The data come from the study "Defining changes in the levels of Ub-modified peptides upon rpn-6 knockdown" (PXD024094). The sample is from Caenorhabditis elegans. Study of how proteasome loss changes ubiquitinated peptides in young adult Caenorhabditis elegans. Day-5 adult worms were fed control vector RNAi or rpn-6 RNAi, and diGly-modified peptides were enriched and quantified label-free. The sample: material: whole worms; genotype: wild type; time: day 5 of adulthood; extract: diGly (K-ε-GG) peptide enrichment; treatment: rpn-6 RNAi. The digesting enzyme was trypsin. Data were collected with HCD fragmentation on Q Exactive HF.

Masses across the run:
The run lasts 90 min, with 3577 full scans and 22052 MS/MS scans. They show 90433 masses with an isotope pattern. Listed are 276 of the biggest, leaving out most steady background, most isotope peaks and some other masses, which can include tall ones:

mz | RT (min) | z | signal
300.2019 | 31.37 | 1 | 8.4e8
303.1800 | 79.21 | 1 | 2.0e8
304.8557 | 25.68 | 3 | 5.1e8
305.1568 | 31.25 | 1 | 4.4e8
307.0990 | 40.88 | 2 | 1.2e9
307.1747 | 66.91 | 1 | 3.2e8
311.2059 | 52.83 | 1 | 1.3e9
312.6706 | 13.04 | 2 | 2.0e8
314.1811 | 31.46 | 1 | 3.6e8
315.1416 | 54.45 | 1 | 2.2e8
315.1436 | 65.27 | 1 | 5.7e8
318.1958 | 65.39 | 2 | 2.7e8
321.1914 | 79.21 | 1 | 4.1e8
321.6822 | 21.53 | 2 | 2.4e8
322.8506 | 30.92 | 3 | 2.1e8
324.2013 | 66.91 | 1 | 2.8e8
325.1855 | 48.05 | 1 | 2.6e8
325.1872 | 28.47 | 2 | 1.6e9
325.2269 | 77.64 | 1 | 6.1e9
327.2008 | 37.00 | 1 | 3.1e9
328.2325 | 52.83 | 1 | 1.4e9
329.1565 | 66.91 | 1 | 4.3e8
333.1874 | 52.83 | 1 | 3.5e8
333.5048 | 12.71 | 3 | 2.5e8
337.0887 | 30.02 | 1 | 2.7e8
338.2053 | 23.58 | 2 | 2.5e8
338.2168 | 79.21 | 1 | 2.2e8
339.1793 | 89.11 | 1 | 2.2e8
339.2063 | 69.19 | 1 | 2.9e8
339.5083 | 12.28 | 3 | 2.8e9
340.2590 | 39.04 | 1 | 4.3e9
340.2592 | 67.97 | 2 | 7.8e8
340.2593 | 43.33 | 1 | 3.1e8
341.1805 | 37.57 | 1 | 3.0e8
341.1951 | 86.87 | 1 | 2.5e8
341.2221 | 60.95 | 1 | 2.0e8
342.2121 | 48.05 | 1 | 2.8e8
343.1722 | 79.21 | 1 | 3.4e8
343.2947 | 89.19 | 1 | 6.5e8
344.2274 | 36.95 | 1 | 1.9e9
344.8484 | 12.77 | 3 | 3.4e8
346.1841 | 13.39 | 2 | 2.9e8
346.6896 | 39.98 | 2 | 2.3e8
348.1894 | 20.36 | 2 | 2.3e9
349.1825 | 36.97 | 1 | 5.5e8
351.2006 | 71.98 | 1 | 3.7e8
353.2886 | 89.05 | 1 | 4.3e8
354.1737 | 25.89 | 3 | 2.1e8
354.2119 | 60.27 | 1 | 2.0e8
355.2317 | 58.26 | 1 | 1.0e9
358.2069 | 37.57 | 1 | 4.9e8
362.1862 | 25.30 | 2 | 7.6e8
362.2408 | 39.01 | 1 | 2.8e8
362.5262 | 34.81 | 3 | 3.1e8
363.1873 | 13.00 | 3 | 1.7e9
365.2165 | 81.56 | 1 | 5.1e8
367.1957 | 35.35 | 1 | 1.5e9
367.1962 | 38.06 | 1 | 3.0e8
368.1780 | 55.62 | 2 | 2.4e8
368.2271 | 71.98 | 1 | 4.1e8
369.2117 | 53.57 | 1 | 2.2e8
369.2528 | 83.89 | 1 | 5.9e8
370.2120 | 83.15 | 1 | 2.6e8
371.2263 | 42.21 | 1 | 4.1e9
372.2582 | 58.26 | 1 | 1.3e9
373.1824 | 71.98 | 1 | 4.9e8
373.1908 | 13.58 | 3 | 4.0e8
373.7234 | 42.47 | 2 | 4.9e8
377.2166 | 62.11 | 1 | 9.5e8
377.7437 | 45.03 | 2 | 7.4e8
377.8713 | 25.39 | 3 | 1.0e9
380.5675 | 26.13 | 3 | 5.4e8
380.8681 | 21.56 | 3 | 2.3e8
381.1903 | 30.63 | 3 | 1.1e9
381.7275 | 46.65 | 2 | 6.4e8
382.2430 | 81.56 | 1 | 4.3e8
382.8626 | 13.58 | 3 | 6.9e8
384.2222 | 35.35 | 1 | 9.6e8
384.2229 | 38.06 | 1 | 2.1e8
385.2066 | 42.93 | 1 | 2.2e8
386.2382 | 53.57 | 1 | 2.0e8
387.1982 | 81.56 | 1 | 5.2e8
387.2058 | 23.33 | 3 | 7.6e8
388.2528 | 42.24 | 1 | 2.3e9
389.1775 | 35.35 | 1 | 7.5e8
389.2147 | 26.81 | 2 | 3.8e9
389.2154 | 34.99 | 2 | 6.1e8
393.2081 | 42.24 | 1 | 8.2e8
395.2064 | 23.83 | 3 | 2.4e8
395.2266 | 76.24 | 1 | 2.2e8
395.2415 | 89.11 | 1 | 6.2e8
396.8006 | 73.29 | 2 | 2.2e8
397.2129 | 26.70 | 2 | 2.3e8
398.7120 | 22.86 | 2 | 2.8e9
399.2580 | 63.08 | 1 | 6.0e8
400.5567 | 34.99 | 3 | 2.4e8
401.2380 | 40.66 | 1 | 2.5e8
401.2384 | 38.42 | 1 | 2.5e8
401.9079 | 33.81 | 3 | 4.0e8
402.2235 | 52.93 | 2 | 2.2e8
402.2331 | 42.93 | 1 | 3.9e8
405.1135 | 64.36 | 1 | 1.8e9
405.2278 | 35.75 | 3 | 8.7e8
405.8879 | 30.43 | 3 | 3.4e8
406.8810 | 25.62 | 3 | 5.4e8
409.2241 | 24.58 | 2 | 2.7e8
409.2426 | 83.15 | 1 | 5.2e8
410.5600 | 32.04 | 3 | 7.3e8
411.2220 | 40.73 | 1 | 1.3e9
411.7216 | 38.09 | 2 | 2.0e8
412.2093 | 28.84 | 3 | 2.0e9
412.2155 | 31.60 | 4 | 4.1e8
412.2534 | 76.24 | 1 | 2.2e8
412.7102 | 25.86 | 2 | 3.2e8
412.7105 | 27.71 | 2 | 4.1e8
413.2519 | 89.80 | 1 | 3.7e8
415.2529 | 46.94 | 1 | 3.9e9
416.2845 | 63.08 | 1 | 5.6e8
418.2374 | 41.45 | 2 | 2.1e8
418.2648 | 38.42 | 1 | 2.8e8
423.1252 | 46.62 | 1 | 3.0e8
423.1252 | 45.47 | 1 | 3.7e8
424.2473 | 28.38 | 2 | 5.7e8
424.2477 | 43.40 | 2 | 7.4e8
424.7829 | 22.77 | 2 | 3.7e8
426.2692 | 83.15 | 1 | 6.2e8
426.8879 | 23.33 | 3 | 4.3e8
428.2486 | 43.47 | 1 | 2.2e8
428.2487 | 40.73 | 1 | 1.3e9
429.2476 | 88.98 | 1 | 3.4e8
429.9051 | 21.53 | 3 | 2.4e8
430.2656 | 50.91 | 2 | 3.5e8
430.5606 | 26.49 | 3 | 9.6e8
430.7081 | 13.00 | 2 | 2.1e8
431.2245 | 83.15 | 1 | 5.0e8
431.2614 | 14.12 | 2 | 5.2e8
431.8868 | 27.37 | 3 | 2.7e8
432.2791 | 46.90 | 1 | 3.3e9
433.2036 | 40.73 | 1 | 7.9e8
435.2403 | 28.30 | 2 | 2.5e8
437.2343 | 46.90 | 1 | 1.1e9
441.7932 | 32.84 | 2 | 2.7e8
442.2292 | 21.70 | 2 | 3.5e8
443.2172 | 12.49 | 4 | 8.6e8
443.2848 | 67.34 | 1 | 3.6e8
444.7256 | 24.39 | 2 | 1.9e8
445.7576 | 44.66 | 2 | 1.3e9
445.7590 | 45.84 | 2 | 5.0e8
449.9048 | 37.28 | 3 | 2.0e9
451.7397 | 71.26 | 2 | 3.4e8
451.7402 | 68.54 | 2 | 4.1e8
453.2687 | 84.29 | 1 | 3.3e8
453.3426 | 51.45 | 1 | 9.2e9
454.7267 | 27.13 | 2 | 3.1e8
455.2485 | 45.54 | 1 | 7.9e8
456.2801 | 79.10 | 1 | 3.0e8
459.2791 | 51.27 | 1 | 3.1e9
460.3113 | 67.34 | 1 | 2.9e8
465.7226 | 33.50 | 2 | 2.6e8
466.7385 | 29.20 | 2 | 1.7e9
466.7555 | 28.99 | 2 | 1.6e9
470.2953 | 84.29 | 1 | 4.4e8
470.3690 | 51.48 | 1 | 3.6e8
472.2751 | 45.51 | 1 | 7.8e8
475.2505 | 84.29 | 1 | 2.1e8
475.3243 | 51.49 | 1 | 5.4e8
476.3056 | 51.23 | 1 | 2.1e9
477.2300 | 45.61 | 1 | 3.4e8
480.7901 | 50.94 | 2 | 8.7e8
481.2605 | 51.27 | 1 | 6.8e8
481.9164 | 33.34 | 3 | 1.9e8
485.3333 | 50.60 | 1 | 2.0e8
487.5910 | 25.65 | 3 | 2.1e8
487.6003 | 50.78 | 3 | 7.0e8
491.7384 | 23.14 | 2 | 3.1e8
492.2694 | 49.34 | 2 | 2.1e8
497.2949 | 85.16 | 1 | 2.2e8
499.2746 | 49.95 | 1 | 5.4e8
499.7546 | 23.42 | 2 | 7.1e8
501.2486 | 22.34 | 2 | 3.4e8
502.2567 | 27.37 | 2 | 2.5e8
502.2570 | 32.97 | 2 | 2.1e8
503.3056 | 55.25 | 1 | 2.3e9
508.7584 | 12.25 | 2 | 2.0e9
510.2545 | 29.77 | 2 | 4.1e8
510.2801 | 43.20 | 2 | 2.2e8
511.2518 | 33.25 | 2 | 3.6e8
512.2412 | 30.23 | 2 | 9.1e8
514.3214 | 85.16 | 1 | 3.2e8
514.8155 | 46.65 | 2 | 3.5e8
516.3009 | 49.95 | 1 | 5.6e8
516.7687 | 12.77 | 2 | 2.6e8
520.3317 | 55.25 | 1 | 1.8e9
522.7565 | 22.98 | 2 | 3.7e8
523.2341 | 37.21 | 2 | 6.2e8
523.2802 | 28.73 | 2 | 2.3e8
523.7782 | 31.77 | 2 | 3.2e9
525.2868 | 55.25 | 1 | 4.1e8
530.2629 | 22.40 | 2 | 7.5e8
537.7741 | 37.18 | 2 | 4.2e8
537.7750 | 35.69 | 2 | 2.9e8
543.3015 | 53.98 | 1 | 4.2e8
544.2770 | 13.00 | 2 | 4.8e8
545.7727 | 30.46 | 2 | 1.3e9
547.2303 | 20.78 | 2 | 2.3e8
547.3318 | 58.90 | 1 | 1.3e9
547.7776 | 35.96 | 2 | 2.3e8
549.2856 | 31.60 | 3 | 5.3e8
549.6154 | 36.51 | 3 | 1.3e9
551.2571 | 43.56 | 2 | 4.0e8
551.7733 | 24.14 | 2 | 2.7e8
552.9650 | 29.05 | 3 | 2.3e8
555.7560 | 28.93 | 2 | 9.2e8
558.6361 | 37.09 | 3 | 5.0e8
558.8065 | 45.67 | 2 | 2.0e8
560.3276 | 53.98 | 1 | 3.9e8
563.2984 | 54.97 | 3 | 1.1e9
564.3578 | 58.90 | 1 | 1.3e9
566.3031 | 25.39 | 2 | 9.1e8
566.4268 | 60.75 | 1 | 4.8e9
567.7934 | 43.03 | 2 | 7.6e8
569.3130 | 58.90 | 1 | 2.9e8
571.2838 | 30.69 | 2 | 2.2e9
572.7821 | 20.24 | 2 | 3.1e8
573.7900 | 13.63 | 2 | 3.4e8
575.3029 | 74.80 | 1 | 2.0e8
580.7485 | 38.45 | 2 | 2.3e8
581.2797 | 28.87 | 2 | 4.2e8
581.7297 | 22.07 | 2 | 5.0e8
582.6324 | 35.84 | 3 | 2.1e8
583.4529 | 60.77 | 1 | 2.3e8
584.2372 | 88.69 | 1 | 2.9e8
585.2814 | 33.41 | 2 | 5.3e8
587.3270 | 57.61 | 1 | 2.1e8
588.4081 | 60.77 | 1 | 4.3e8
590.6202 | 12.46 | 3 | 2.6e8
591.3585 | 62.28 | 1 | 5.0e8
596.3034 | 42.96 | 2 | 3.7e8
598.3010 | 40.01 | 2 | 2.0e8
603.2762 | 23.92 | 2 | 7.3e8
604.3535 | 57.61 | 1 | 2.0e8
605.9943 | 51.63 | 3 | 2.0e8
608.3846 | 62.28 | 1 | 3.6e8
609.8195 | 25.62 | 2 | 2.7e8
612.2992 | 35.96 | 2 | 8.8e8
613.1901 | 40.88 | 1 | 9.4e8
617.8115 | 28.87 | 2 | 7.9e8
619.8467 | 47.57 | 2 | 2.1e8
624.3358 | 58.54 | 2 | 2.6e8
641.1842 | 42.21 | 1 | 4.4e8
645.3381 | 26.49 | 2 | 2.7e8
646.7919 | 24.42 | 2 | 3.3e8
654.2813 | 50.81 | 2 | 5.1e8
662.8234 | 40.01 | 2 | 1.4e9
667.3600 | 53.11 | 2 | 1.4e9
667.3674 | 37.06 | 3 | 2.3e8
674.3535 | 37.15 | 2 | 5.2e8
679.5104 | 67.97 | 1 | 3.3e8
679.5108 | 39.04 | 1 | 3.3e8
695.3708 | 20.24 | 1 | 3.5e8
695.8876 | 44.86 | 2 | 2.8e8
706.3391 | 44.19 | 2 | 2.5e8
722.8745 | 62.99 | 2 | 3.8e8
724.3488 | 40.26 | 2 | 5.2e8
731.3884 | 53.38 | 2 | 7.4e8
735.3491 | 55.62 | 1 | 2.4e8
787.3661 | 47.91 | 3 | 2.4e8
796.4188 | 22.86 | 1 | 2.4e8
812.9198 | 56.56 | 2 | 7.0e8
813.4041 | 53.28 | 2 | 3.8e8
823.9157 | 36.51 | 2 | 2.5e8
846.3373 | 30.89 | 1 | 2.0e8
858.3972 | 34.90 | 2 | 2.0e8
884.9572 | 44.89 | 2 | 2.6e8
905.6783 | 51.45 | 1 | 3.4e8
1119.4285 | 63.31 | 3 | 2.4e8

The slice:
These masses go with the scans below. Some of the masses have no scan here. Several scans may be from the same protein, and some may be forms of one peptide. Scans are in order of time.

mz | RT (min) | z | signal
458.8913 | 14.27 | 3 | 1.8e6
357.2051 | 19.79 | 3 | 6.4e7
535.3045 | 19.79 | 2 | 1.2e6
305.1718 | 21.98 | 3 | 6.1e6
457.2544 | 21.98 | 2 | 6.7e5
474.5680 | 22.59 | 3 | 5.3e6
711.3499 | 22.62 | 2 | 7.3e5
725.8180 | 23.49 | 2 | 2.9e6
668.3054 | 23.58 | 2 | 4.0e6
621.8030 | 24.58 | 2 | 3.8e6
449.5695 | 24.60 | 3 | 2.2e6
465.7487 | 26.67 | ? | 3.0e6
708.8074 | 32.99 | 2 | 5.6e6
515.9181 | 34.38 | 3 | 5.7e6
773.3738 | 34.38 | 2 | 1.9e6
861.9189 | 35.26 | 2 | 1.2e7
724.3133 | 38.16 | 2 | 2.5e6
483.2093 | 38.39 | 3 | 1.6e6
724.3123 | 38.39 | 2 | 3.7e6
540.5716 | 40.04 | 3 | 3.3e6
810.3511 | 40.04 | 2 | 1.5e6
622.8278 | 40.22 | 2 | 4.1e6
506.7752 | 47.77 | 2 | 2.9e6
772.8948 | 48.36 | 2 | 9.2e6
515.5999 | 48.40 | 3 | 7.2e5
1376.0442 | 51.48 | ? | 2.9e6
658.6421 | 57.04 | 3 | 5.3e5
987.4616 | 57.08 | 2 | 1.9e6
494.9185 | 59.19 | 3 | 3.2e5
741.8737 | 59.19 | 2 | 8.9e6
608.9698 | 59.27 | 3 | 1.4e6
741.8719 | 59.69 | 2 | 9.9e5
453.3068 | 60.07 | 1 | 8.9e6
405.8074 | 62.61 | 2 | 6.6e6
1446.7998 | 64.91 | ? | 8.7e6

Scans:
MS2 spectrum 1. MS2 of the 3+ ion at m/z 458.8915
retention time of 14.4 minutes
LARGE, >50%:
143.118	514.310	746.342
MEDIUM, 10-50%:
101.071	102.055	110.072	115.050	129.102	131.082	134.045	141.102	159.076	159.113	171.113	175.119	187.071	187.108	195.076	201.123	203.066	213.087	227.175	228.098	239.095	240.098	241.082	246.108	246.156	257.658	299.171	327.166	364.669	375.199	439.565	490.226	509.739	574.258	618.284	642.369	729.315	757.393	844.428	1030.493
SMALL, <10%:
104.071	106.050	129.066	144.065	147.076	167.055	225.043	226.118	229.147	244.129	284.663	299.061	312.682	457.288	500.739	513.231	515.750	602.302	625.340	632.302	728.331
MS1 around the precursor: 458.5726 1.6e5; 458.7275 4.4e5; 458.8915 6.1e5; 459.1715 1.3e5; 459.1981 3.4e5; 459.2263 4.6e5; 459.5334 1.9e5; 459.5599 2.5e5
Putative peptide: TGSVGESDQPK[GG]R
Confidence in the match: 0.99
Source protein: Ammonium transporter (amt-4, Q17663)
Fragment matches:
- 101.071: Q immonium
- 102.055: E immonium
- 131.082: a2
- 159.076: b2
- 175.119: y1
- 226.118: GSV-H2O internal
- 228.098: b3-H2O
- 244.129: GSV internal
- 246.108: b3
- 257.658: y3++
- 327.166: b4-H2O
- 513.231: b6-H2O
- 514.310: y3
- 515.750: y8++
- 625.340: y4-NH3
- 642.369: y4
- 757.393: y5
- 844.428: y6
- 1030.493: y8

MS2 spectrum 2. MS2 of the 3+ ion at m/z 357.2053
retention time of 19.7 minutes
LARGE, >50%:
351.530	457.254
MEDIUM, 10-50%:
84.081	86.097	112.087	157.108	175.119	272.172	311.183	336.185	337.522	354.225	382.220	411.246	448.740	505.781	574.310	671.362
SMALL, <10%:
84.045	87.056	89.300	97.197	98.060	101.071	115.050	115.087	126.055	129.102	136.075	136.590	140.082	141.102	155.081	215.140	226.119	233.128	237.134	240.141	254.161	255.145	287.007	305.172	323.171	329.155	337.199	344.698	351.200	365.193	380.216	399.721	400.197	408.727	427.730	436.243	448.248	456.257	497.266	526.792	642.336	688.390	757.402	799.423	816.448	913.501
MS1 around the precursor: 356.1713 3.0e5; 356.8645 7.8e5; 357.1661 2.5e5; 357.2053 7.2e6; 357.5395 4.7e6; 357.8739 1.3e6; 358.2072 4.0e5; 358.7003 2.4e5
Putative peptide: RPGAPYRPR
Confidence in the match: 0.99
Source protein: Protein CDV3 homolog (CELE_F42A10.5, Q20310)
Fragment matches:
- 112.087: R-NH3 immonium
- 136.075: Y immonium
- 136.590: y2++
- 155.081: PG internal
- 157.108: y1-H2O
- 175.119: y1
- 226.119: PGA internal
- 237.134: b2-NH3
- 240.141: b5++
- 254.161: b2
- 255.145: y2-NH3
- 272.172: y2
- 305.172: y8+++
- 311.183: b3
- 323.171: PGAP internal
- 336.185: y5-NH3++
- 344.698: y5++
- 351.200: prec-H2O+++
- 351.530: prec-NH3+++
- 354.225: a4
- 365.193: b4-NH3
- 380.216: y6++
- 382.220: b4
- 399.721: b7++
- 408.727: y7++
- 411.246: y3-NH3
- 448.248: b8++
- 448.740: y8-NH3++
- 457.254: y8++
- 574.310: y4-NH3
- 642.336: b6
- 671.362: y5-NH3
- 688.390: y5
- 799.423: y7-NH3
- 816.448: y7
- 913.501: y8

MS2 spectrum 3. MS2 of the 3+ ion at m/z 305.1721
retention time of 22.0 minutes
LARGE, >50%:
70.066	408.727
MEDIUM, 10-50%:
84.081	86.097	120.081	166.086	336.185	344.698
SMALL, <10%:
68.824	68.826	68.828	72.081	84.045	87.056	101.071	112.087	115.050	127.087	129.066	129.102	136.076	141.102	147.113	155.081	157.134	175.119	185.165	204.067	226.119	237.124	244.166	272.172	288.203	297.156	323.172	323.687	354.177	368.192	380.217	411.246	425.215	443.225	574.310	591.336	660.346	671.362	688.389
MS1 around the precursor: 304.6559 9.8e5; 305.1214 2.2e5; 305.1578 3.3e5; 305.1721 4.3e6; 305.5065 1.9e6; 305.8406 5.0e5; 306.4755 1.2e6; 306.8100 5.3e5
Against scan 2, the neutral mass is about 156.10 Da lighter. Shared peaks include scan 2's y1, y2, y5, y5++, y6++ and y7++. Shifted by that mass: that scan's b3 to 155.081 (b2 here), b4 to 226.119 (b3 here).
Putative peptide: PGAPYRPR
Confidence in the match: 0.99
Source protein: Protein CDV3 homolog (CELE_F42A10.5, Q20310)
Fragment matches:
- 70.066: P immonium
- 101.071: GA-CO internal
- 112.087: R-NH3 immonium
- 127.087: a2
- 129.066: GA internal
- 136.076: Y immonium
- 155.081: b2
- 175.119: y1
- 226.119: b3
- 272.172: y2
- 323.172: b4
- 336.185: y5-NH3++
- 344.698: y5++
- 380.217: y6++
- 408.727: y7++
- 411.246: y3-NH3
- 574.310: y4-NH3
- 591.336: y4
- 671.362: y5-NH3
- 688.389: y5

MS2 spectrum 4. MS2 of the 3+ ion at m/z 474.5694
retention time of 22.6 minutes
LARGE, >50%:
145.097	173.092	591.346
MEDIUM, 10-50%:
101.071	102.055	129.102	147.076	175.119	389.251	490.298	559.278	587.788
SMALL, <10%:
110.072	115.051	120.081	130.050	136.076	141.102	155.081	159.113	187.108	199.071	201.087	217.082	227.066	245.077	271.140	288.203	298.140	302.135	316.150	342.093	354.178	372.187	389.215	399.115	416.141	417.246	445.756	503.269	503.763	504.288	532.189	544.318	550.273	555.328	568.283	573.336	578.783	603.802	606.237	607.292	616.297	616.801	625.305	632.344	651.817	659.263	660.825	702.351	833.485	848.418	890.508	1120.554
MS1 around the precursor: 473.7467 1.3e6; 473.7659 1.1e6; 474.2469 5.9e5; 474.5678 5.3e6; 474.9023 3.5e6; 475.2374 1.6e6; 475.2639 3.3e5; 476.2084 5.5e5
Putative peptide: TAEDDGK[GG]TTTIR
Confidence in the match: 0.99
Source protein: Up-regulated in Daf-2 domain-containing protein (pud-1.2, G5EET8)
Fragment matches:
- 102.055: E immonium
- 145.097: a2
- 155.081: b2-H2O
- 173.092: b2
- 175.119: y1
- 201.087: AE internal
- 217.082: ED-CO internal
- 227.066: ED-H2O internal
- 245.077: ED internal
- 288.203: y2
- 302.135: b3
- 389.251: y3
- 417.246: y6++
- 445.756: y7++
- 490.298: y4
- 503.269: y8++
- 532.189: b5
- 573.336: y5-H2O
- 591.346: y5
- 616.297: y10-H2O++
- 616.801: y10-H2O++ isotope
- 625.305: y10++
- 651.817: y11-H2O++
- 660.825: y11++
- 833.485: y6
- 890.508: y7
- 1120.554: y9

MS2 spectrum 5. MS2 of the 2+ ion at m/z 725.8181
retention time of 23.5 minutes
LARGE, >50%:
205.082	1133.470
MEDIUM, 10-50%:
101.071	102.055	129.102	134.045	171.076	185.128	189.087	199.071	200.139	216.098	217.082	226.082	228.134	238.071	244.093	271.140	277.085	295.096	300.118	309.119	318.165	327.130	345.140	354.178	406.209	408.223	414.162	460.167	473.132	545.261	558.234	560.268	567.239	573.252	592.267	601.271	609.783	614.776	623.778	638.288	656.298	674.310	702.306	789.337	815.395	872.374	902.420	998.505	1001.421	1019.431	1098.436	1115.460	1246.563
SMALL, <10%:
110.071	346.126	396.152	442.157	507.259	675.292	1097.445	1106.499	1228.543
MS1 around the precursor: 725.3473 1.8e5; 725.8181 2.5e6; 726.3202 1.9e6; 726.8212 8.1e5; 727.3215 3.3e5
Putative peptide: ESQSK[GG]SEENIAD
Confidence in the match: 0.99
Source protein: ZZ-type domain-containing protein (sqst-1, Q22436)
Fragment matches:
- 101.071: Q immonium
- 102.055: a1
- 134.045: y1
- 185.128: IA internal
- 189.087: a2
- 199.071: b2-H2O
- 200.139: NI-CO internal
- 205.082: y2
- 216.098: SQ internal
- 217.082: b2
- 226.082: EN-H2O internal
- 228.134: NI internal
- 244.093: EN internal
- 318.165: y3
- 327.130: b3-H2O
- 345.140: b3
- 346.126: SEE internal
- 414.162: b4-H2O
- 460.167: SEEN internal
- 558.234: b9-H2O++
- 567.239: b9++
- 614.776: b10-H2O++
- 623.778: b10++
- 656.298: b5-H2O
- 674.310: b5
- 872.374: b7-H2O
- 1001.421: b8-H2O
- 1019.431: b8
- 1106.499: y9
- 1115.460: b9-H2O
- 1133.470: b9
- 1228.543: b10-H2O
- 1246.563: b10

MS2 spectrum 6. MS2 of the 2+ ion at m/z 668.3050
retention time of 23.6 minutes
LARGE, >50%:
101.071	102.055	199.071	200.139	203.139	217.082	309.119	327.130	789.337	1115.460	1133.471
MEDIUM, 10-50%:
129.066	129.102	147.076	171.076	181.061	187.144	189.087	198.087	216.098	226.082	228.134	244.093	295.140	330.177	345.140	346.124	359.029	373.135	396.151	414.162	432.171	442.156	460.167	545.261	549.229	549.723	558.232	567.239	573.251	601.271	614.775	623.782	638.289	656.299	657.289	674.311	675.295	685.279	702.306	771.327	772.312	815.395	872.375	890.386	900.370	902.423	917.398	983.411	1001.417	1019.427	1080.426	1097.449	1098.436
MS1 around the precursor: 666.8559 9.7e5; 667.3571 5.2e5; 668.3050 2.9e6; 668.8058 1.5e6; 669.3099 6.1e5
Against scan 5, the neutral mass is about 115.03 Da lighter. Recurring here: scan 5's b2, b3, b5, b8, b9, b9++ and b10++. Shifted by that mass: that scan's y3 to 203.139 (y2 here).
Putative peptide: ESQSK[GG]SEENIA
Confidence in the match: 0.99
Source protein: ZZ-type domain-containing protein (sqst-1, Q22436)
Fragment matches:
- 101.071: Q immonium
- 102.055: a1
- 189.087: a2
- 198.087: SQ-H2O internal
- 199.071: b2-H2O
- 200.139: NI-CO internal
- 203.139: y2
- 216.098: SQ internal
- 217.082: b2
- 226.082: EN-H2O internal
- 228.134: NI internal
- 244.093: EN internal
- 327.130: b3-H2O
- 330.177: SK[GG] internal
- 345.140: b3
- 346.124: SEE internal
- 373.135: EEN internal
- 414.162: b4-H2O
- 432.171: b4
- 460.167: SEEN internal
- 567.239: b9++
- 614.775: b10-H2O++
- 623.782: b10++
- 656.299: b5-H2O
- 657.289: b5-NH3
- 674.311: b5
- 872.375: b7-H2O
- 890.386: b7
- 1001.417: b8-H2O
- 1019.427: b8
- 1115.460: b9-H2O
- 1133.471: b9

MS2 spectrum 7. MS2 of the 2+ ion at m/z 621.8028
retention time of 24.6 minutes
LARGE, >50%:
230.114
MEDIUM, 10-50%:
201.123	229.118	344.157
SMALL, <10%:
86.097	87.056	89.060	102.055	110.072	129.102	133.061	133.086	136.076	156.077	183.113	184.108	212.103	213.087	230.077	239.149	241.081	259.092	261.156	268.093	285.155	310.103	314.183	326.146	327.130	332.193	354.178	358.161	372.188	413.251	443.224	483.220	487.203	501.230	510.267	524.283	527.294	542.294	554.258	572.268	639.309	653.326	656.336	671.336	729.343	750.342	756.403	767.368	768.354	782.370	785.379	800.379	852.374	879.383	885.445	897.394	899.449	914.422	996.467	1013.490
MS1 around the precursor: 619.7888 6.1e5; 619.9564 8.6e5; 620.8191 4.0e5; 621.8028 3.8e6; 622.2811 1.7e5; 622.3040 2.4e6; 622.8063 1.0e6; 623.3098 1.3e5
Putative peptide: VEEEK[GG]AVNPN
Confidence in the match: 0.99
Source protein: Protein CDV3 homolog (CELE_F42A10.5, Q20310)
Fragment matches:
- 87.056: N immonium
- 102.055: E immonium
- 133.061: y1
- 201.123: a2
- 212.103: y2-H2O
- 213.087: y2-NH3
- 229.118: b2
- 230.114: y2
- 241.081: EE-H2O internal
- 259.092: EE internal
- 285.155: AVN internal
- 314.183: K[GG]A internal
- 326.146: y3-H2O
- 327.130: y3-NH3
- 344.157: y3
- 354.178: EK[GG]-H2O internal
- 358.161: b3
- 372.188: EK[GG] internal
- 413.251: K[GG]AV internal
- 443.224: y4
- 483.220: EEK[GG]-H2O internal
- 487.203: b4
- 501.230: EEK[GG] internal
- 527.294: K[GG]AVN internal
- 542.294: EK[GG]AV internal
- 572.268: y9++
- 729.343: b5
- 756.403: y6
- 782.370: b6-H2O
- 800.379: b6
- 885.445: y7
- 899.449: b7
- 996.467: b8-NH3
- 1013.490: b8

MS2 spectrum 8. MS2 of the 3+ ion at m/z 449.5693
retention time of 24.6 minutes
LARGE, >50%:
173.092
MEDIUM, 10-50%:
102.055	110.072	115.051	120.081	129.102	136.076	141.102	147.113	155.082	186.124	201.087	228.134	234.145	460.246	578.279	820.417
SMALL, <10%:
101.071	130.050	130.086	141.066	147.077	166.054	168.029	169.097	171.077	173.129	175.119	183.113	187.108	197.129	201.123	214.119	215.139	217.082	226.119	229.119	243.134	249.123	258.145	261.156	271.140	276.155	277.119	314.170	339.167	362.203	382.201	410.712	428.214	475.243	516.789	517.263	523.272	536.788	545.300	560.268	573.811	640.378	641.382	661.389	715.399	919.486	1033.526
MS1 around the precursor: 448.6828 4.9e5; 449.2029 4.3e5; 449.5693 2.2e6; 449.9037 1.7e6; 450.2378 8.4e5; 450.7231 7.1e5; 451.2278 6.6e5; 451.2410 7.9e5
Putative peptide: AELNVK[GG]ESQSK
Confidence in the match: 0.99
Source protein: ZZ-type domain-containing protein (sqst-1, Q22436)
Fragment matches:
- 101.071: Q immonium
- 102.055: E immonium
- 129.102: y1-H2O
- 130.086: y1-NH3
- 147.113: y1
- 173.092: a2
- 186.124: NV-CO internal
- 201.087: b2
- 214.119: NV internal
- 215.139: EL-CO internal
- 217.082: ES internal
- 228.134: LN internal
- 234.145: y2
- 243.134: EL internal
- 314.170: b3
- 362.203: y3
- 410.712: y6++
- 428.214: b4
- 460.246: y7++
- 517.263: y8++
- 560.268: y5-H2O
- 573.811: y9++
- 578.279: y5
- 820.417: y6
- 919.486: y7
- 1033.526: y8

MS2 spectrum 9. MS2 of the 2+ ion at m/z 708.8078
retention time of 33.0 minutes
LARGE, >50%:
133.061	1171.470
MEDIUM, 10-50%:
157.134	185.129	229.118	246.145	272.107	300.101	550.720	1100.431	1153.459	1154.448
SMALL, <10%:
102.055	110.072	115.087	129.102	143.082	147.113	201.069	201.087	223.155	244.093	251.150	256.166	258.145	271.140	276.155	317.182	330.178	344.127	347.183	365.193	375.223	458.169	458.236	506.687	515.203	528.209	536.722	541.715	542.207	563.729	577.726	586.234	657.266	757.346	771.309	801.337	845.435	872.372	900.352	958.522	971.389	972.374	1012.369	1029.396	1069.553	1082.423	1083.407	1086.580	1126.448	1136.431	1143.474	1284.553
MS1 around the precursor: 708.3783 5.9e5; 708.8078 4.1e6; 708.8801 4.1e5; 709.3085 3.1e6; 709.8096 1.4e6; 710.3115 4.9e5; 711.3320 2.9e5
Putative peptide: no reliable match

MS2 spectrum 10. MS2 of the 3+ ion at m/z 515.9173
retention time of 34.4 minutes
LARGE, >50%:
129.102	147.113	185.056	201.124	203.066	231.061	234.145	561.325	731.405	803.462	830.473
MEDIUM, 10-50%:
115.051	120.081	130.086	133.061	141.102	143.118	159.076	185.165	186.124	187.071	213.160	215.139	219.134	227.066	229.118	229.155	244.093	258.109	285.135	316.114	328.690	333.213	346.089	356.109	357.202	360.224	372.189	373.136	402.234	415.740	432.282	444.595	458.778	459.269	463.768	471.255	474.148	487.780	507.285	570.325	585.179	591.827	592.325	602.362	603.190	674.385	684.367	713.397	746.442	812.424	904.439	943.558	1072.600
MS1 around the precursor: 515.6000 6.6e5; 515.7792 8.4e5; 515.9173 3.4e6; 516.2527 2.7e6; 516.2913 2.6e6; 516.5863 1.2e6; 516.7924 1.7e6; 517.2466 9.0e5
Putative peptide: DDDQEIVEK[GG]NVK
Confidence in the match: 0.99
Source protein: Patterned Expression Site (pes-8, A0A4V0INE6)
Fragment matches:
- 129.102: y1-H2O
- 130.086: y1-NH3
- 147.113: y1
- 203.066: a2
- 229.155: y2-NH3
- 231.061: b2
- 346.089: b3
- 357.202: y5-H2O++
- 360.224: y3
- 373.136: DQE internal
- 415.740: y6++
- 463.768: y7-NH3++
- 471.255: VEK[GG] internal
- 474.148: b4
- 585.179: b5-H2O
- 591.827: y9-H2O++
- 592.325: y9-NH3++
- 602.362: y4
- 603.190: b5
- 713.397: y5-H2O
- 731.405: y5
- 830.473: y6
- 943.558: y7
- 1072.600: y8

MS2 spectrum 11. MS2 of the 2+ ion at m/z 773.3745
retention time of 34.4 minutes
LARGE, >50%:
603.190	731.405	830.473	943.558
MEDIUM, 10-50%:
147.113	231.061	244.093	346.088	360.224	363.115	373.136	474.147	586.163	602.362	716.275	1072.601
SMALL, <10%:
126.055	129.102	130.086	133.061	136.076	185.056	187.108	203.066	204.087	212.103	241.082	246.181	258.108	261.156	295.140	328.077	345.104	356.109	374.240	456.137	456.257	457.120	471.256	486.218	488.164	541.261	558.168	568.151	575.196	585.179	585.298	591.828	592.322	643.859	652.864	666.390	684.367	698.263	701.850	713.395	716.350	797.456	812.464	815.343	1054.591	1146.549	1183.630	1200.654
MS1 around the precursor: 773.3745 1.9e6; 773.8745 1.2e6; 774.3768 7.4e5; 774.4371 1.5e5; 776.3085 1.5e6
Same neutral mass as scan 10, in a different charge state and at about the same time. Shared peaks include that scan's b5, y1, y3, y4, y5, y6, y7 and y8.
Putative peptide: DDDQEIVEK[GG]NVK
Confidence in the match: 0.99
Source protein: Patterned Expression Site (pes-8, A0A4V0INE6)
Fragment matches:
- 129.102: y1-H2O
- 130.086: y1-NH3
- 147.113: y1
- 203.066: a2
- 231.061: b2
- 244.093: DQ internal
- 246.181: y2
- 258.108: QE internal
- 328.077: b3-H2O
- 346.088: b3
- 360.224: y3
- 373.136: DQE internal
- 456.137: b4-H2O
- 456.257: K[GG]NV internal
- 457.120: b4-NH3
- 471.256: VEK[GG] internal
- 474.147: b4
- 486.218: DQEI internal
- 488.164: DDQE internal
- 575.196: a5
- 585.179: b5-H2O
- 585.298: VEK[GG]N internal
- 586.163: b5-NH3
- 591.828: y9-H2O++
- 592.322: y9-NH3++
- 602.362: y4
- 603.190: b5
- 698.263: b6-H2O
- 713.395: y5-H2O
- 716.275: b6
- 731.405: y5
- 812.464: y6-H2O
- 815.343: b7
- 830.473: y6
- 943.558: y7
- 1054.591: y8-H2O
- 1072.601: y8
- 1183.630: y9-NH3
- 1200.654: y9

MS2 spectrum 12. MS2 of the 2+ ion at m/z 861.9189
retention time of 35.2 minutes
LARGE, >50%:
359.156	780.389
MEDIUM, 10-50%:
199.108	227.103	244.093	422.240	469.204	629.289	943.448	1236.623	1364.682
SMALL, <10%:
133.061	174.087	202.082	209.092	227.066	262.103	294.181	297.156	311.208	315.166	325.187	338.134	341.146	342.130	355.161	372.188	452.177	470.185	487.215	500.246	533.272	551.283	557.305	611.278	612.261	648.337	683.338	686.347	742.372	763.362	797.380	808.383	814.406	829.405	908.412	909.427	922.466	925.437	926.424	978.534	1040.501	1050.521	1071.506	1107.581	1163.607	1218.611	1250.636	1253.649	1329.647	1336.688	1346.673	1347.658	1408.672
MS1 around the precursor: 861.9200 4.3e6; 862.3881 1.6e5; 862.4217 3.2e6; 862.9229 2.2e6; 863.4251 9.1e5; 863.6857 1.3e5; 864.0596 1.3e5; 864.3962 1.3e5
Putative peptide: NSIK[GG]EQEPPVQPEN
Confidence in the match: 0.99
Source protein: SNAPIN protein homolog (snpn-1, O44445)
Fragment matches:
- 133.061: y1
- 174.087: a2
- 199.108: EP-CO internal
- 202.082: b2
- 209.092: EP-H2O internal
- 227.103: EP internal
- 244.093: y2-H2O
- 262.103: y2
- 294.181: PPV internal
- 297.156: b3-H2O
- 315.166: b3
- 325.187: PVQ internal
- 341.146: y3-H2O
- 342.130: y3-NH3
- 355.161: QEP internal
- 359.156: y3
- 372.188: K[GG]E internal
- 422.240: PPVQ internal
- 469.204: y4-H2O
- 470.185: y4-NH3
- 487.215: y4
- 500.246: K[GG]EQ internal
- 551.283: PVQPE internal
- 557.305: b4
- 629.289: K[GG]EQE internal
- 648.337: PPVQPE internal
- 683.338: y6
- 686.347: b5
- 763.362: y7-NH3
- 780.389: y7
- 797.380: b6-NH3
- 814.406: b6
- 909.427: y8
- 925.437: b7-H2O
- 926.424: b7-NH3
- 943.448: b7
- 1040.501: b8
- 1218.611: b10-H2O
- 1236.623: b10
- 1336.688: a11
- 1346.673: b11-H2O
- 1347.658: b11-NH3
- 1364.682: b11
- 1408.672: y11

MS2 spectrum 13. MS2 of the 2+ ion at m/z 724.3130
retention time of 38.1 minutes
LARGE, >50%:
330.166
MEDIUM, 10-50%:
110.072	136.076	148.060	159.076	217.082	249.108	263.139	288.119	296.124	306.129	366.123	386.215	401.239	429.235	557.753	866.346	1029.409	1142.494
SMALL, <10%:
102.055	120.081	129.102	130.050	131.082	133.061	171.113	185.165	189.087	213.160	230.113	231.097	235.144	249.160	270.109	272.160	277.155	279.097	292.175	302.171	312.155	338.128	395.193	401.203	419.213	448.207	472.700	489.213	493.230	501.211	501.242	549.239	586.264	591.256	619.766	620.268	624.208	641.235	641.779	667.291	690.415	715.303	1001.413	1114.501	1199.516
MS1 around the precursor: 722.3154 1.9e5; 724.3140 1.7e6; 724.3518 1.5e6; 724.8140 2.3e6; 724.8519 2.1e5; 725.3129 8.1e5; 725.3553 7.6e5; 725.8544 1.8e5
Putative peptide: HC[Nethylmaleimide]EEK[GG]YLGTE
Confidence in the match: 0.99
Source protein: ZZ-type domain-containing protein (sqst-1, Q22436)
Fragment matches:
- 102.055: E immonium
- 110.072: H immonium
- 130.050: y1-H2O
- 136.076: Y immonium
- 148.060: y1
- 231.097: y2-H2O
- 249.108: y2
- 272.160: LGT internal
- 288.119: y3-H2O
- 306.129: y3
- 338.128: a2
- 366.123: b2
- 401.203: y4-H2O
- 419.213: y4
- 591.256: b8-H2O++
- 624.208: b4
- 641.779: b9-H2O++
- 715.303: prec-H2O++
- 866.346: b5
- 1001.413: a6
- 1029.409: b6
- 1114.501: a7
- 1142.494: b7
- 1199.516: b8

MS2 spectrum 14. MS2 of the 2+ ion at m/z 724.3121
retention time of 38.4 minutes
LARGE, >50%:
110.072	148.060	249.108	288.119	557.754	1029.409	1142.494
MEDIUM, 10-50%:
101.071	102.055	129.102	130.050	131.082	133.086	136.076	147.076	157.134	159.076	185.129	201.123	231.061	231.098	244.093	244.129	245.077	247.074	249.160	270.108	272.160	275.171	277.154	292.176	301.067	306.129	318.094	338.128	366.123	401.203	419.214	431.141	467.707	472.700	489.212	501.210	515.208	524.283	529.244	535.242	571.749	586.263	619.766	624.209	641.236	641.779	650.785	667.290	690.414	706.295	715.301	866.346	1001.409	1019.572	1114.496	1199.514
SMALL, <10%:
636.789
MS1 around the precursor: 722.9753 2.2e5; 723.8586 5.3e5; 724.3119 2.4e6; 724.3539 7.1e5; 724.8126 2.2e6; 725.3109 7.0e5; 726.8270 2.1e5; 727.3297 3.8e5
Same precursor as scan 13 and at about the same time. Shared peaks include scan 13's b5, b6, b7, b8, y1, y2, y3 and y4.
Putative peptide: HC[Nethylmaleimide]EEK[GG]YLGTE
Confidence in the match: 0.99
Source protein: ZZ-type domain-containing protein (sqst-1, Q22436)
Fragment matches:
- 102.055: E immonium
- 110.072: H immonium
- 130.050: y1-H2O
- 131.082: GT-CO internal
- 136.076: Y immonium
- 148.060: y1
- 159.076: GT internal
- 231.098: y2-H2O
- 249.108: y2
- 249.160: YL-CO internal
- 272.160: LGT internal
- 277.154: YL internal
- 288.119: y3-H2O
- 306.129: y3
- 338.128: a2
- 366.123: b2
- 401.203: y4-H2O
- 419.214: y4
- 515.208: b6++
- 571.749: b7++
- 624.209: b4
- 641.779: b9-H2O++
- 650.785: b9++
- 715.301: prec-H2O++
- 866.346: b5
- 1001.409: a6
- 1029.409: b6
- 1114.496: a7
- 1142.494: b7
- 1199.514: b8

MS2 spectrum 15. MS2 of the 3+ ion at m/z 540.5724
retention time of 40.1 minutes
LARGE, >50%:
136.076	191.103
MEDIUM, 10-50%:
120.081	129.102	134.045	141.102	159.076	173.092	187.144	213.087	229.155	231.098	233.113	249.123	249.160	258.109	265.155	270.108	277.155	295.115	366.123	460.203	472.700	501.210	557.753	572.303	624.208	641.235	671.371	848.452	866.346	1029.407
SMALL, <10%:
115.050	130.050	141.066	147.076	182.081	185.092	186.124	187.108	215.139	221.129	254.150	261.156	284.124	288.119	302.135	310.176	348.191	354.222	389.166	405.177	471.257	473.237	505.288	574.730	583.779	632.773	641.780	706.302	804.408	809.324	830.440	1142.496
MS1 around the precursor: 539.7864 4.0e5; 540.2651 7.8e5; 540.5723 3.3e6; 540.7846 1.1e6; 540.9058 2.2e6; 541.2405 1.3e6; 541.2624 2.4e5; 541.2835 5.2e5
Relative to scan 13, the neutral mass is about 172.08 Da heavier. Shared peaks include scan 13's b2, b4, b5, b6 and b7.
Putative peptide: HC[Nethylmaleimide]EEK[GG]YLGTETA
Confidence in the match: 0.99
Source protein: ZZ-type domain-containing protein (sqst-1, Q22436)
Fragment matches:
- 136.076: Y immonium
- 173.092: y2-H2O
- 191.103: y2
- 270.108: GTE-H2O internal
- 288.119: GTE internal
- 302.135: y3-H2O
- 366.123: b2
- 389.166: GTET internal
- 460.203: y5-H2O
- 624.208: b4
- 641.780: b9-H2O++
- 706.302: b10-H2O++
- 866.346: b5
- 1029.407: b6
- 1142.496: b7

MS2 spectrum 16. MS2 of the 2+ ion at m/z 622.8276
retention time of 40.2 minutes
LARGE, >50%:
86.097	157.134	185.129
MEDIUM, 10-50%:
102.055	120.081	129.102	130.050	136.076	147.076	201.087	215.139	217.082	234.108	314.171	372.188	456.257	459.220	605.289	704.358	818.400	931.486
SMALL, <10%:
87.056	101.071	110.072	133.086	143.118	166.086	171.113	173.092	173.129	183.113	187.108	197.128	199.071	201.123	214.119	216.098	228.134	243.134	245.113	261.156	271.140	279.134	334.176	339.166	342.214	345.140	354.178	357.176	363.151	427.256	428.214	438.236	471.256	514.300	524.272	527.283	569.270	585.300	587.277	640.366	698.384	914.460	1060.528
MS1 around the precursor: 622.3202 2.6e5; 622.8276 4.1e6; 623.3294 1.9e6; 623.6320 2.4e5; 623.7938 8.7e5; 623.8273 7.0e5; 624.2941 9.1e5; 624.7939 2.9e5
Putative peptide: LAELNVK[GG]ESQ
Confidence in the match: 0.99
Source protein: ZZ-type domain-containing protein (sqst-1, Q22436)
Fragment matches:
- 86.097: L/I immonium
- 87.056: N immonium
- 101.071: Q immonium
- 102.055: E immonium
- 130.050: y1-NH3
- 147.076: y1
- 157.134: a2
- 173.092: AE-CO internal
- 185.129: b2
- 201.087: AE internal
- 214.119: NV internal
- 215.139: EL-CO internal
- 216.098: y2-H2O
- 217.082: y2-NH3
- 228.134: LN internal
- 234.108: y2
- 243.134: EL internal
- 314.171: b3
- 339.166: ELN-H2O internal
- 342.214: VK[GG] internal
- 345.140: y3-H2O
- 354.178: K[GG]E-H2O internal
- 357.176: ELN internal
- 363.151: y3
- 372.188: K[GG]E internal
- 427.256: b4
- 428.214: AELN internal
- 456.257: NVK[GG] internal
- 459.220: K[GG]ES internal
- 471.256: VK[GG]E internal
- 524.272: b5-NH3
- 585.300: NVK[GG]E internal
- 587.277: y4-H2O
- 605.289: y4
- 640.366: b6
- 704.358: y5
- 818.400: y6
- 914.460: y7-NH3
- 931.486: y7
- 1060.528: y8

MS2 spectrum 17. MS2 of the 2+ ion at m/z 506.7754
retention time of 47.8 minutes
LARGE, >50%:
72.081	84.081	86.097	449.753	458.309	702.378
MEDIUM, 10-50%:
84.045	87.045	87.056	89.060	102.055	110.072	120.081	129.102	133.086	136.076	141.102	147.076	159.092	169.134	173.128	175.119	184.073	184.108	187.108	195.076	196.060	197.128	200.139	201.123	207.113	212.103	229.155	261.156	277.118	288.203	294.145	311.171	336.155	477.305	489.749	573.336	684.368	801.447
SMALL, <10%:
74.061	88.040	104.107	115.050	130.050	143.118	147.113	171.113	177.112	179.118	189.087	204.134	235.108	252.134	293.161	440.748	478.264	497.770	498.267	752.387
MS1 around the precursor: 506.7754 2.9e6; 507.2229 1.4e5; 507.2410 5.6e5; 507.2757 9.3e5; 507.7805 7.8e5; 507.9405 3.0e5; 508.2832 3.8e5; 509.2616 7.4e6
Putative peptide: NPVEDGILR
Confidence in the match: 0.99
Source protein: Large ribosomal subunit protein eL22 (rpl-22, P52819)
Fragment matches:
- 72.081: V immonium
- 84.045: E-H2O immonium
- 86.097: L/I immonium
- 87.056: a1
- 88.040: D immonium
- 102.055: E immonium
- 143.118: GI-CO internal
- 169.134: PV-CO internal
- 171.113: GI internal
- 175.119: y1
- 184.108: a2
- 195.076: b2-NH3
- 197.128: PV internal
- 212.103: b2
- 288.203: y2
- 293.161: b3-H2O
- 294.145: b3-NH3
- 311.171: b3
- 440.748: y8-H2O++
- 449.753: y8++
- 458.309: y4
- 497.770: prec-H2O++
- 498.267: prec-NH3++
- 573.336: y5
- 684.368: y6-H2O
- 702.378: y6
- 801.447: y7

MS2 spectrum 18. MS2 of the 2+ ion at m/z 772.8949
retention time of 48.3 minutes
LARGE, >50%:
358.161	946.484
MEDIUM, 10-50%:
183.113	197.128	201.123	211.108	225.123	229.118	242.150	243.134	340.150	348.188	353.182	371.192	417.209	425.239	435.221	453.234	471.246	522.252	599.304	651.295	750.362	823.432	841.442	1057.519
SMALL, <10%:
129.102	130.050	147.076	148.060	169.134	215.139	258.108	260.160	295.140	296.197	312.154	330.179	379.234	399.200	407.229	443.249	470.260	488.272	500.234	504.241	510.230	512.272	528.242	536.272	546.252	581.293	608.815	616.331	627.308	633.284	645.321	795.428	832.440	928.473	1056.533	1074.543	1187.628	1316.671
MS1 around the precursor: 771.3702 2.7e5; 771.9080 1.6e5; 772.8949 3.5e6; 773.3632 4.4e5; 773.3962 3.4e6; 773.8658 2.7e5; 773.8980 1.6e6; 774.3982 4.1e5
Putative peptide: EVELQPVVESSK[GG]S
Confidence in the match: 0.99
Source protein: UDP-galactose transporter (nstp-5, O02345)
Fragment matches:
- 169.134: PV-CO internal
- 197.128: PV internal
- 201.123: a2
- 211.108: b2-H2O
- 215.139: EL-CO internal
- 225.123: EL-H2O internal
- 229.118: b2
- 242.150: LQ internal
- 243.134: EL internal
- 296.197: PVV internal
- 330.179: y2-H2O
- 340.150: b3-H2O
- 348.188: y2
- 353.182: ELQ-H2O internal
- 358.161: b3
- 371.192: ELQ internal
- 417.209: y3-H2O
- 425.239: PVVE internal
- 435.221: y3
- 443.249: a4
- 453.234: b4-H2O
- 470.260: VELQ internal
- 471.246: b4
- 504.241: y4-H2O
- 512.272: PVVES internal
- 522.252: y4
- 546.252: ESSK[GG] internal
- 581.293: b5-H2O
- 599.304: b5
- 633.284: y5-H2O
- 651.295: y5
- 750.362: y6
- 795.428: b7
- 928.473: y8-H2O
- 946.484: y8
- 1056.533: y9-H2O
- 1057.519: y9-NH3
- 1074.543: y9
- 1187.628: y10
- 1316.671: y11

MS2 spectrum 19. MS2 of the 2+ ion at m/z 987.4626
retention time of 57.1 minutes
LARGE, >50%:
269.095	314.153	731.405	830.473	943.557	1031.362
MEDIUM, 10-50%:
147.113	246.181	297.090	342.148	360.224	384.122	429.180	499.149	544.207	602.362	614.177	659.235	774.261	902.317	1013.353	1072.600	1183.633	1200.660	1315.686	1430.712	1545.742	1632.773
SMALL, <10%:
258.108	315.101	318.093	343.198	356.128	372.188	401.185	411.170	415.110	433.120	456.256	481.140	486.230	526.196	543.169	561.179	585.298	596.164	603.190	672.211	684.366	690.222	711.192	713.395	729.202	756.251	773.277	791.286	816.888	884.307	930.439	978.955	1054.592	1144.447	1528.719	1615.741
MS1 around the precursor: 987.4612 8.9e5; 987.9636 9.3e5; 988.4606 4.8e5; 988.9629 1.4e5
Compared with scan 11, this peptide measures about 428.18 Da heavier. Recurring here: that scan's y2, y3, y4, y5, y6, y7, y8 and y9. Moved by the same mass: that scan's b2 to 659.235 (b5 here), b3 to 774.261 (b6 here), b4 to 902.317 (b7 here), b5 to 1031.362 (b8 here), b6 to 1144.447 (b9 here).
Putative peptide: C[Nethylmaleimide]LSDDDQEIVEK[GG]NVK
Confidence in the match: 0.99
Source protein: Patterned Expression Site (pes-8, A0A4V0INE6)
Fragment matches:
- 147.113: y1
- 246.181: y2
- 258.108: QE internal
- 314.153: a2
- 318.093: SDD internal
- 342.148: b2
- 343.198: y3-NH3
- 360.224: y3
- 372.188: EK[GG] internal
- 401.185: a3
- 411.170: b3-H2O
- 429.180: b3
- 433.120: SDDD internal
- 456.256: K[GG]NV internal
- 486.230: EK[GG]N internal
- 526.196: b4-H2O
- 544.207: b4
- 585.298: VEK[GG]N internal
- 602.362: y4
- 659.235: b5
- 713.395: y5-H2O
- 731.405: y5
- 756.251: b6-H2O
- 774.261: b6
- 816.888: y13++
- 830.473: y6
- 884.307: b7-H2O
- 902.317: b7
- 943.557: y7
- 978.955: prec-NH3++
- 1013.353: b8-H2O
- 1031.362: b8
- 1054.592: y8-H2O
- 1072.600: y8
- 1144.447: b9
- 1183.633: y9-NH3
- 1200.660: y9
- 1315.686: y10
- 1430.712: y11
- 1528.719: y12-NH3
- 1545.742: y12
- 1615.741: y13-NH3
- 1632.773: y13

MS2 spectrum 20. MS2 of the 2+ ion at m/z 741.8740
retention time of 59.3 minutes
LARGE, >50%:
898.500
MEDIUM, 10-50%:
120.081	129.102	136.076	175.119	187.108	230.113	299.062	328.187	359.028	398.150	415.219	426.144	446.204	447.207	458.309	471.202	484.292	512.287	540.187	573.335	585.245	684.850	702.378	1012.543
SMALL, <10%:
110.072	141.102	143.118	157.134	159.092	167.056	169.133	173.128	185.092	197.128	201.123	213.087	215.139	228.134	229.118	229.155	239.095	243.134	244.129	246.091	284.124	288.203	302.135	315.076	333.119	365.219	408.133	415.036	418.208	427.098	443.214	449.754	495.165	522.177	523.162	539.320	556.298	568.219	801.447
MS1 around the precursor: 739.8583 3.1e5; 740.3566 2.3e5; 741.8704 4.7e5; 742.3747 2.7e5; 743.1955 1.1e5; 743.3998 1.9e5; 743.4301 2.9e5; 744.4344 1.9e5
Relative to scan 17, the neutral mass is about 470.20 Da heavier. The peaks in common include scan 17's y1, y2, y4, y5, y6, y7 and y8++.
Putative peptide: C[Nethylmaleimide]K[GG]NPVEDGILR
Confidence in the match: 0.99
Source protein: Large ribosomal subunit protein eL22 (rpl-22, P52819)
Fragment matches:
- 175.119: y1
- 288.203: y2
- 449.754: y8++
- 458.309: y4
- 471.202: b2
- 568.219: b3-NH3
- 573.335: y5
- 585.245: b3
- 702.378: y6
- 801.447: y7
- 898.500: y8
- 1012.543: y9

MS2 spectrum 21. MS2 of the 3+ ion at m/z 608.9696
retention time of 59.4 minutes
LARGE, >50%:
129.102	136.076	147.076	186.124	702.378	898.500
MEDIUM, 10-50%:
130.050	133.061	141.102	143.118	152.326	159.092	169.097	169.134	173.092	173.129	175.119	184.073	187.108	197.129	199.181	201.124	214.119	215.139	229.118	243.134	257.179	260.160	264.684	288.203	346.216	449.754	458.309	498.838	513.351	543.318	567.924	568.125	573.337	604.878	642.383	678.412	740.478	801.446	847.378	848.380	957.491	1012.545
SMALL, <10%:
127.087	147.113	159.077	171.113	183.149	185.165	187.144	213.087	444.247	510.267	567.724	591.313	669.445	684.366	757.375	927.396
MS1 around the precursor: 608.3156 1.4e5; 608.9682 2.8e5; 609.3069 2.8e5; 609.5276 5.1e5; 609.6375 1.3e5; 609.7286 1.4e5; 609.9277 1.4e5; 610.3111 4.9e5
Against scan 20, the neutral mass is about 342.15 Da heavier. Shared peaks include scan 20's y2, y4, y5, y6, y7, y8, y8++ and y9. Moved by the same mass: scan 20's b3 to 927.396 (b6 here).
Putative peptide: NVEC[Nethylmaleimide]K[GG]NPVEDGILR
Confidence in the match: 0.99
Source protein: Large ribosomal subunit protein eL22 (rpl-22, P52819)
Fragment matches:
- 175.119: y1
- 186.124: a2
- 214.119: b2
- 288.203: y2
- 449.754: y8++
- 458.309: y4
- 573.337: y5
- 684.366: y6-H2O
- 702.378: y6
- 801.446: y7
- 898.500: y8
- 927.396: b6
- 1012.545: y9

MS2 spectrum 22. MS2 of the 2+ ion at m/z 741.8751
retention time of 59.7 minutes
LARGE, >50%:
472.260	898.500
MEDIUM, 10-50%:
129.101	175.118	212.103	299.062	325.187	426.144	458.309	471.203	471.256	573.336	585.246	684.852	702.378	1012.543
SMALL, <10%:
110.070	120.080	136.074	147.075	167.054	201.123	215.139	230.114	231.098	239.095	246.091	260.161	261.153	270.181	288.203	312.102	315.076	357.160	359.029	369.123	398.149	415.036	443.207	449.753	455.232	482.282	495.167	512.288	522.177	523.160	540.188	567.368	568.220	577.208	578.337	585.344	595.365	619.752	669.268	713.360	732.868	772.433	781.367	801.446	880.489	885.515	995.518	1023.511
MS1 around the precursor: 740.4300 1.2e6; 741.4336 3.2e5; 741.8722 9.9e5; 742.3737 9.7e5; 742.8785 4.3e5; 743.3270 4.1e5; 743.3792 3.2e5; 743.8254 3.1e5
The same precursor as scan 20 and at about the same time. Shared peaks include that scan's y2, y4, y5, y6, y7, y8, y8++ and y9.
Putative peptide: C[Nethylmaleimide]K[GG]NPVEDGILR
Confidence in the match: 0.99
Source protein: Large ribosomal subunit protein eL22 (rpl-22, P52819)
Fragment matches:
- 175.118: y1
- 212.103: NP internal
- 288.203: y2
- 443.207: a2
- 449.753: y8++
- 458.309: y4
- 471.203: b2
- 568.220: b3-NH3
- 573.336: y5
- 585.246: b3
- 702.378: y6
- 732.868: prec-H2O++
- 781.367: b5
- 801.446: y7
- 880.489: y8-H2O
- 898.500: y8
- 995.518: y9-NH3
- 1012.543: y9

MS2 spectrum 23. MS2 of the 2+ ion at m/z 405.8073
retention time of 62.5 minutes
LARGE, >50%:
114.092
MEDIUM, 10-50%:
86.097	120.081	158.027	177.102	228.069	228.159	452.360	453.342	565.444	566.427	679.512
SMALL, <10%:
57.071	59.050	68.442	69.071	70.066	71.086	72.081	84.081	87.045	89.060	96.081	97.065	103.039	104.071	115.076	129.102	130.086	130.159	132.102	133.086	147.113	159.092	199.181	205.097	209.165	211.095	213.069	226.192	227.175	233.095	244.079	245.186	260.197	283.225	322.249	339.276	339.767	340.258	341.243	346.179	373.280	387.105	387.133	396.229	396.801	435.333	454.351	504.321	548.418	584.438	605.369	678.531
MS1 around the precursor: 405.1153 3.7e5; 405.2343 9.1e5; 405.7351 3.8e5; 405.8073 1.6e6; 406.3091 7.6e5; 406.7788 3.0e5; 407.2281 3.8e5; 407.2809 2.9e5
Putative peptide: ILLLLLL
Confidence in the match: 0.15
Next best: LLLLLLL [0.15]; LLIILLL [0.15]; LIILLLL [0.15]; something unlisted [0.40]
I/L variants: identical fragment masses.
Source protein: Patterned Expression Site (pes-8, A0A4V0INE6) (or a close relative), if the peptide is right
Fragment matches (best match):
- 86.097: L/I immonium
- 114.092: y1-H2O
- 132.102: y1
- 199.181: a2
- 209.165: b2-H2O
- 227.175: b2
- 245.186: y2
- 322.249: b3-H2O
- 340.258: b3
- 396.801: prec-H2O++
- 435.333: b4-H2O
- 453.342: b4
- 548.418: b5-H2O
- 566.427: b5
- 584.438: y5
- 679.512: b6

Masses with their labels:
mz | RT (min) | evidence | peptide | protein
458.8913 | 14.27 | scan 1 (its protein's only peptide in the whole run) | TGSVGESDQPK[GG]R | amt-4 (rests on one peptide)
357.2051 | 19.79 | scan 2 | RPGAPYRPR | Protein CDV3 homolog (Q20310)
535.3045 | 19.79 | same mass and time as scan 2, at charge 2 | RPGAPYRPR | Protein CDV3 homolog (Q20310)
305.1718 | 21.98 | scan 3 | PGAPYRPR | Protein CDV3 homolog (Q20310)
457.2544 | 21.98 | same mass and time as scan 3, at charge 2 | PGAPYRPR | Protein CDV3 homolog (Q20310)
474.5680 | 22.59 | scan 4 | TAEDDGK[GG]TTTIR | pud-1.2
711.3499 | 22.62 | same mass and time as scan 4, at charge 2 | TAEDDGK[GG]TTTIR | pud-1.2
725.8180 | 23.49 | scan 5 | ESQSK[GG]SEENIAD | sqst-1
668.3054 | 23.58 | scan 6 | ESQSK[GG]SEENIA | sqst-1
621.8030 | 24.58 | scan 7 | VEEEK[GG]AVNPN | Protein CDV3 homolog (Q20310)
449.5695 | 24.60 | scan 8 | AELNVK[GG]ESQSK | sqst-1
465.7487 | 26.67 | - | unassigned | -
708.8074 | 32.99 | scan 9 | unassigned | -
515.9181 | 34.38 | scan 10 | DDDQEIVEK[GG]NVK | pes-8
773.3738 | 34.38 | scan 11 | DDDQEIVEK[GG]NVK | pes-8
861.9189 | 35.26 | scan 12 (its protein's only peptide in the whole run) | NSIK[GG]EQEPPVQPEN | snpn-1 (rests on one peptide)
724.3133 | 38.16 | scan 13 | HC[Nethylmaleimide]EEK[GG]YLGTE | sqst-1
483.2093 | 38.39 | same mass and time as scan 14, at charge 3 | HC[Nethylmaleimide]EEK[GG]YLGTE | sqst-1
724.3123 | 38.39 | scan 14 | HC[Nethylmaleimide]EEK[GG]YLGTE | sqst-1
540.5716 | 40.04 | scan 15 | HC[Nethylmaleimide]EEK[GG]YLGTETA | sqst-1
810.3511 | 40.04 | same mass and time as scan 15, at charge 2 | HC[Nethylmaleimide]EEK[GG]YLGTETA | sqst-1
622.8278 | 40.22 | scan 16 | LAELNVK[GG]ESQ | sqst-1
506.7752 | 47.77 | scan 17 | NPVEDGILR | rpl-22
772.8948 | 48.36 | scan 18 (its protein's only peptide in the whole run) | EVELQPVVESSK[GG]S | nstp-5 (rests on one peptide)
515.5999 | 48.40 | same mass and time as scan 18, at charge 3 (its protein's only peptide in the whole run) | EVELQPVVESSK[GG]S | nstp-5 (rests on one peptide)
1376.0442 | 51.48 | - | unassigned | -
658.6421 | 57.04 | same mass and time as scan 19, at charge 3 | C[Nethylmaleimide]LSDDDQEIVEK[GG]NVK | pes-8
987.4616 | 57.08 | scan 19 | C[Nethylmaleimide]LSDDDQEIVEK[GG]NVK | pes-8
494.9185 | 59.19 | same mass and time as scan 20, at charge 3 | C[Nethylmaleimide]K[GG]NPVEDGILR | rpl-22
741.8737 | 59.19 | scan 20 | C[Nethylmaleimide]K[GG]NPVEDGILR | rpl-22
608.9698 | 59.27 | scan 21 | NVEC[Nethylmaleimide]K[GG]NPVEDGILR | rpl-22
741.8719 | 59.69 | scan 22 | C[Nethylmaleimide]K[GG]NPVEDGILR | rpl-22
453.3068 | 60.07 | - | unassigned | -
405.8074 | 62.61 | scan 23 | ILLLLLL (only a guess) | pes-8 (or a close relative), if the peptide is right
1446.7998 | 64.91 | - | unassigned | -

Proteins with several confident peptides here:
- Scans 2, 3 and 7: 3 peptides of Protein CDV3 homolog (CELE_F42A10.5, Q20310). These scans cover residues 52-61 and 144-152 of its 272 residues.
- Scans 5, 6, 8, 13, 14, 15 and 16: 6 peptides of ZZ-type domain-containing protein (sqst-1, Q22436). These scans cover residues 391-402 and 473-491 of its 693 residues.
- Scans 10, 11 and 19: 2 peptides of Patterned Expression Site (pes-8, A0A4V0INE6). These scans cover residues 410-424 of its 464 residues. Scan 23 may belong here too.
- Scans 17, 20, 21 and 22: 3 peptides of Large ribosomal subunit protein eL22 (rpl-22, P52819). These scans cover residues 24-37 of its 130 residues.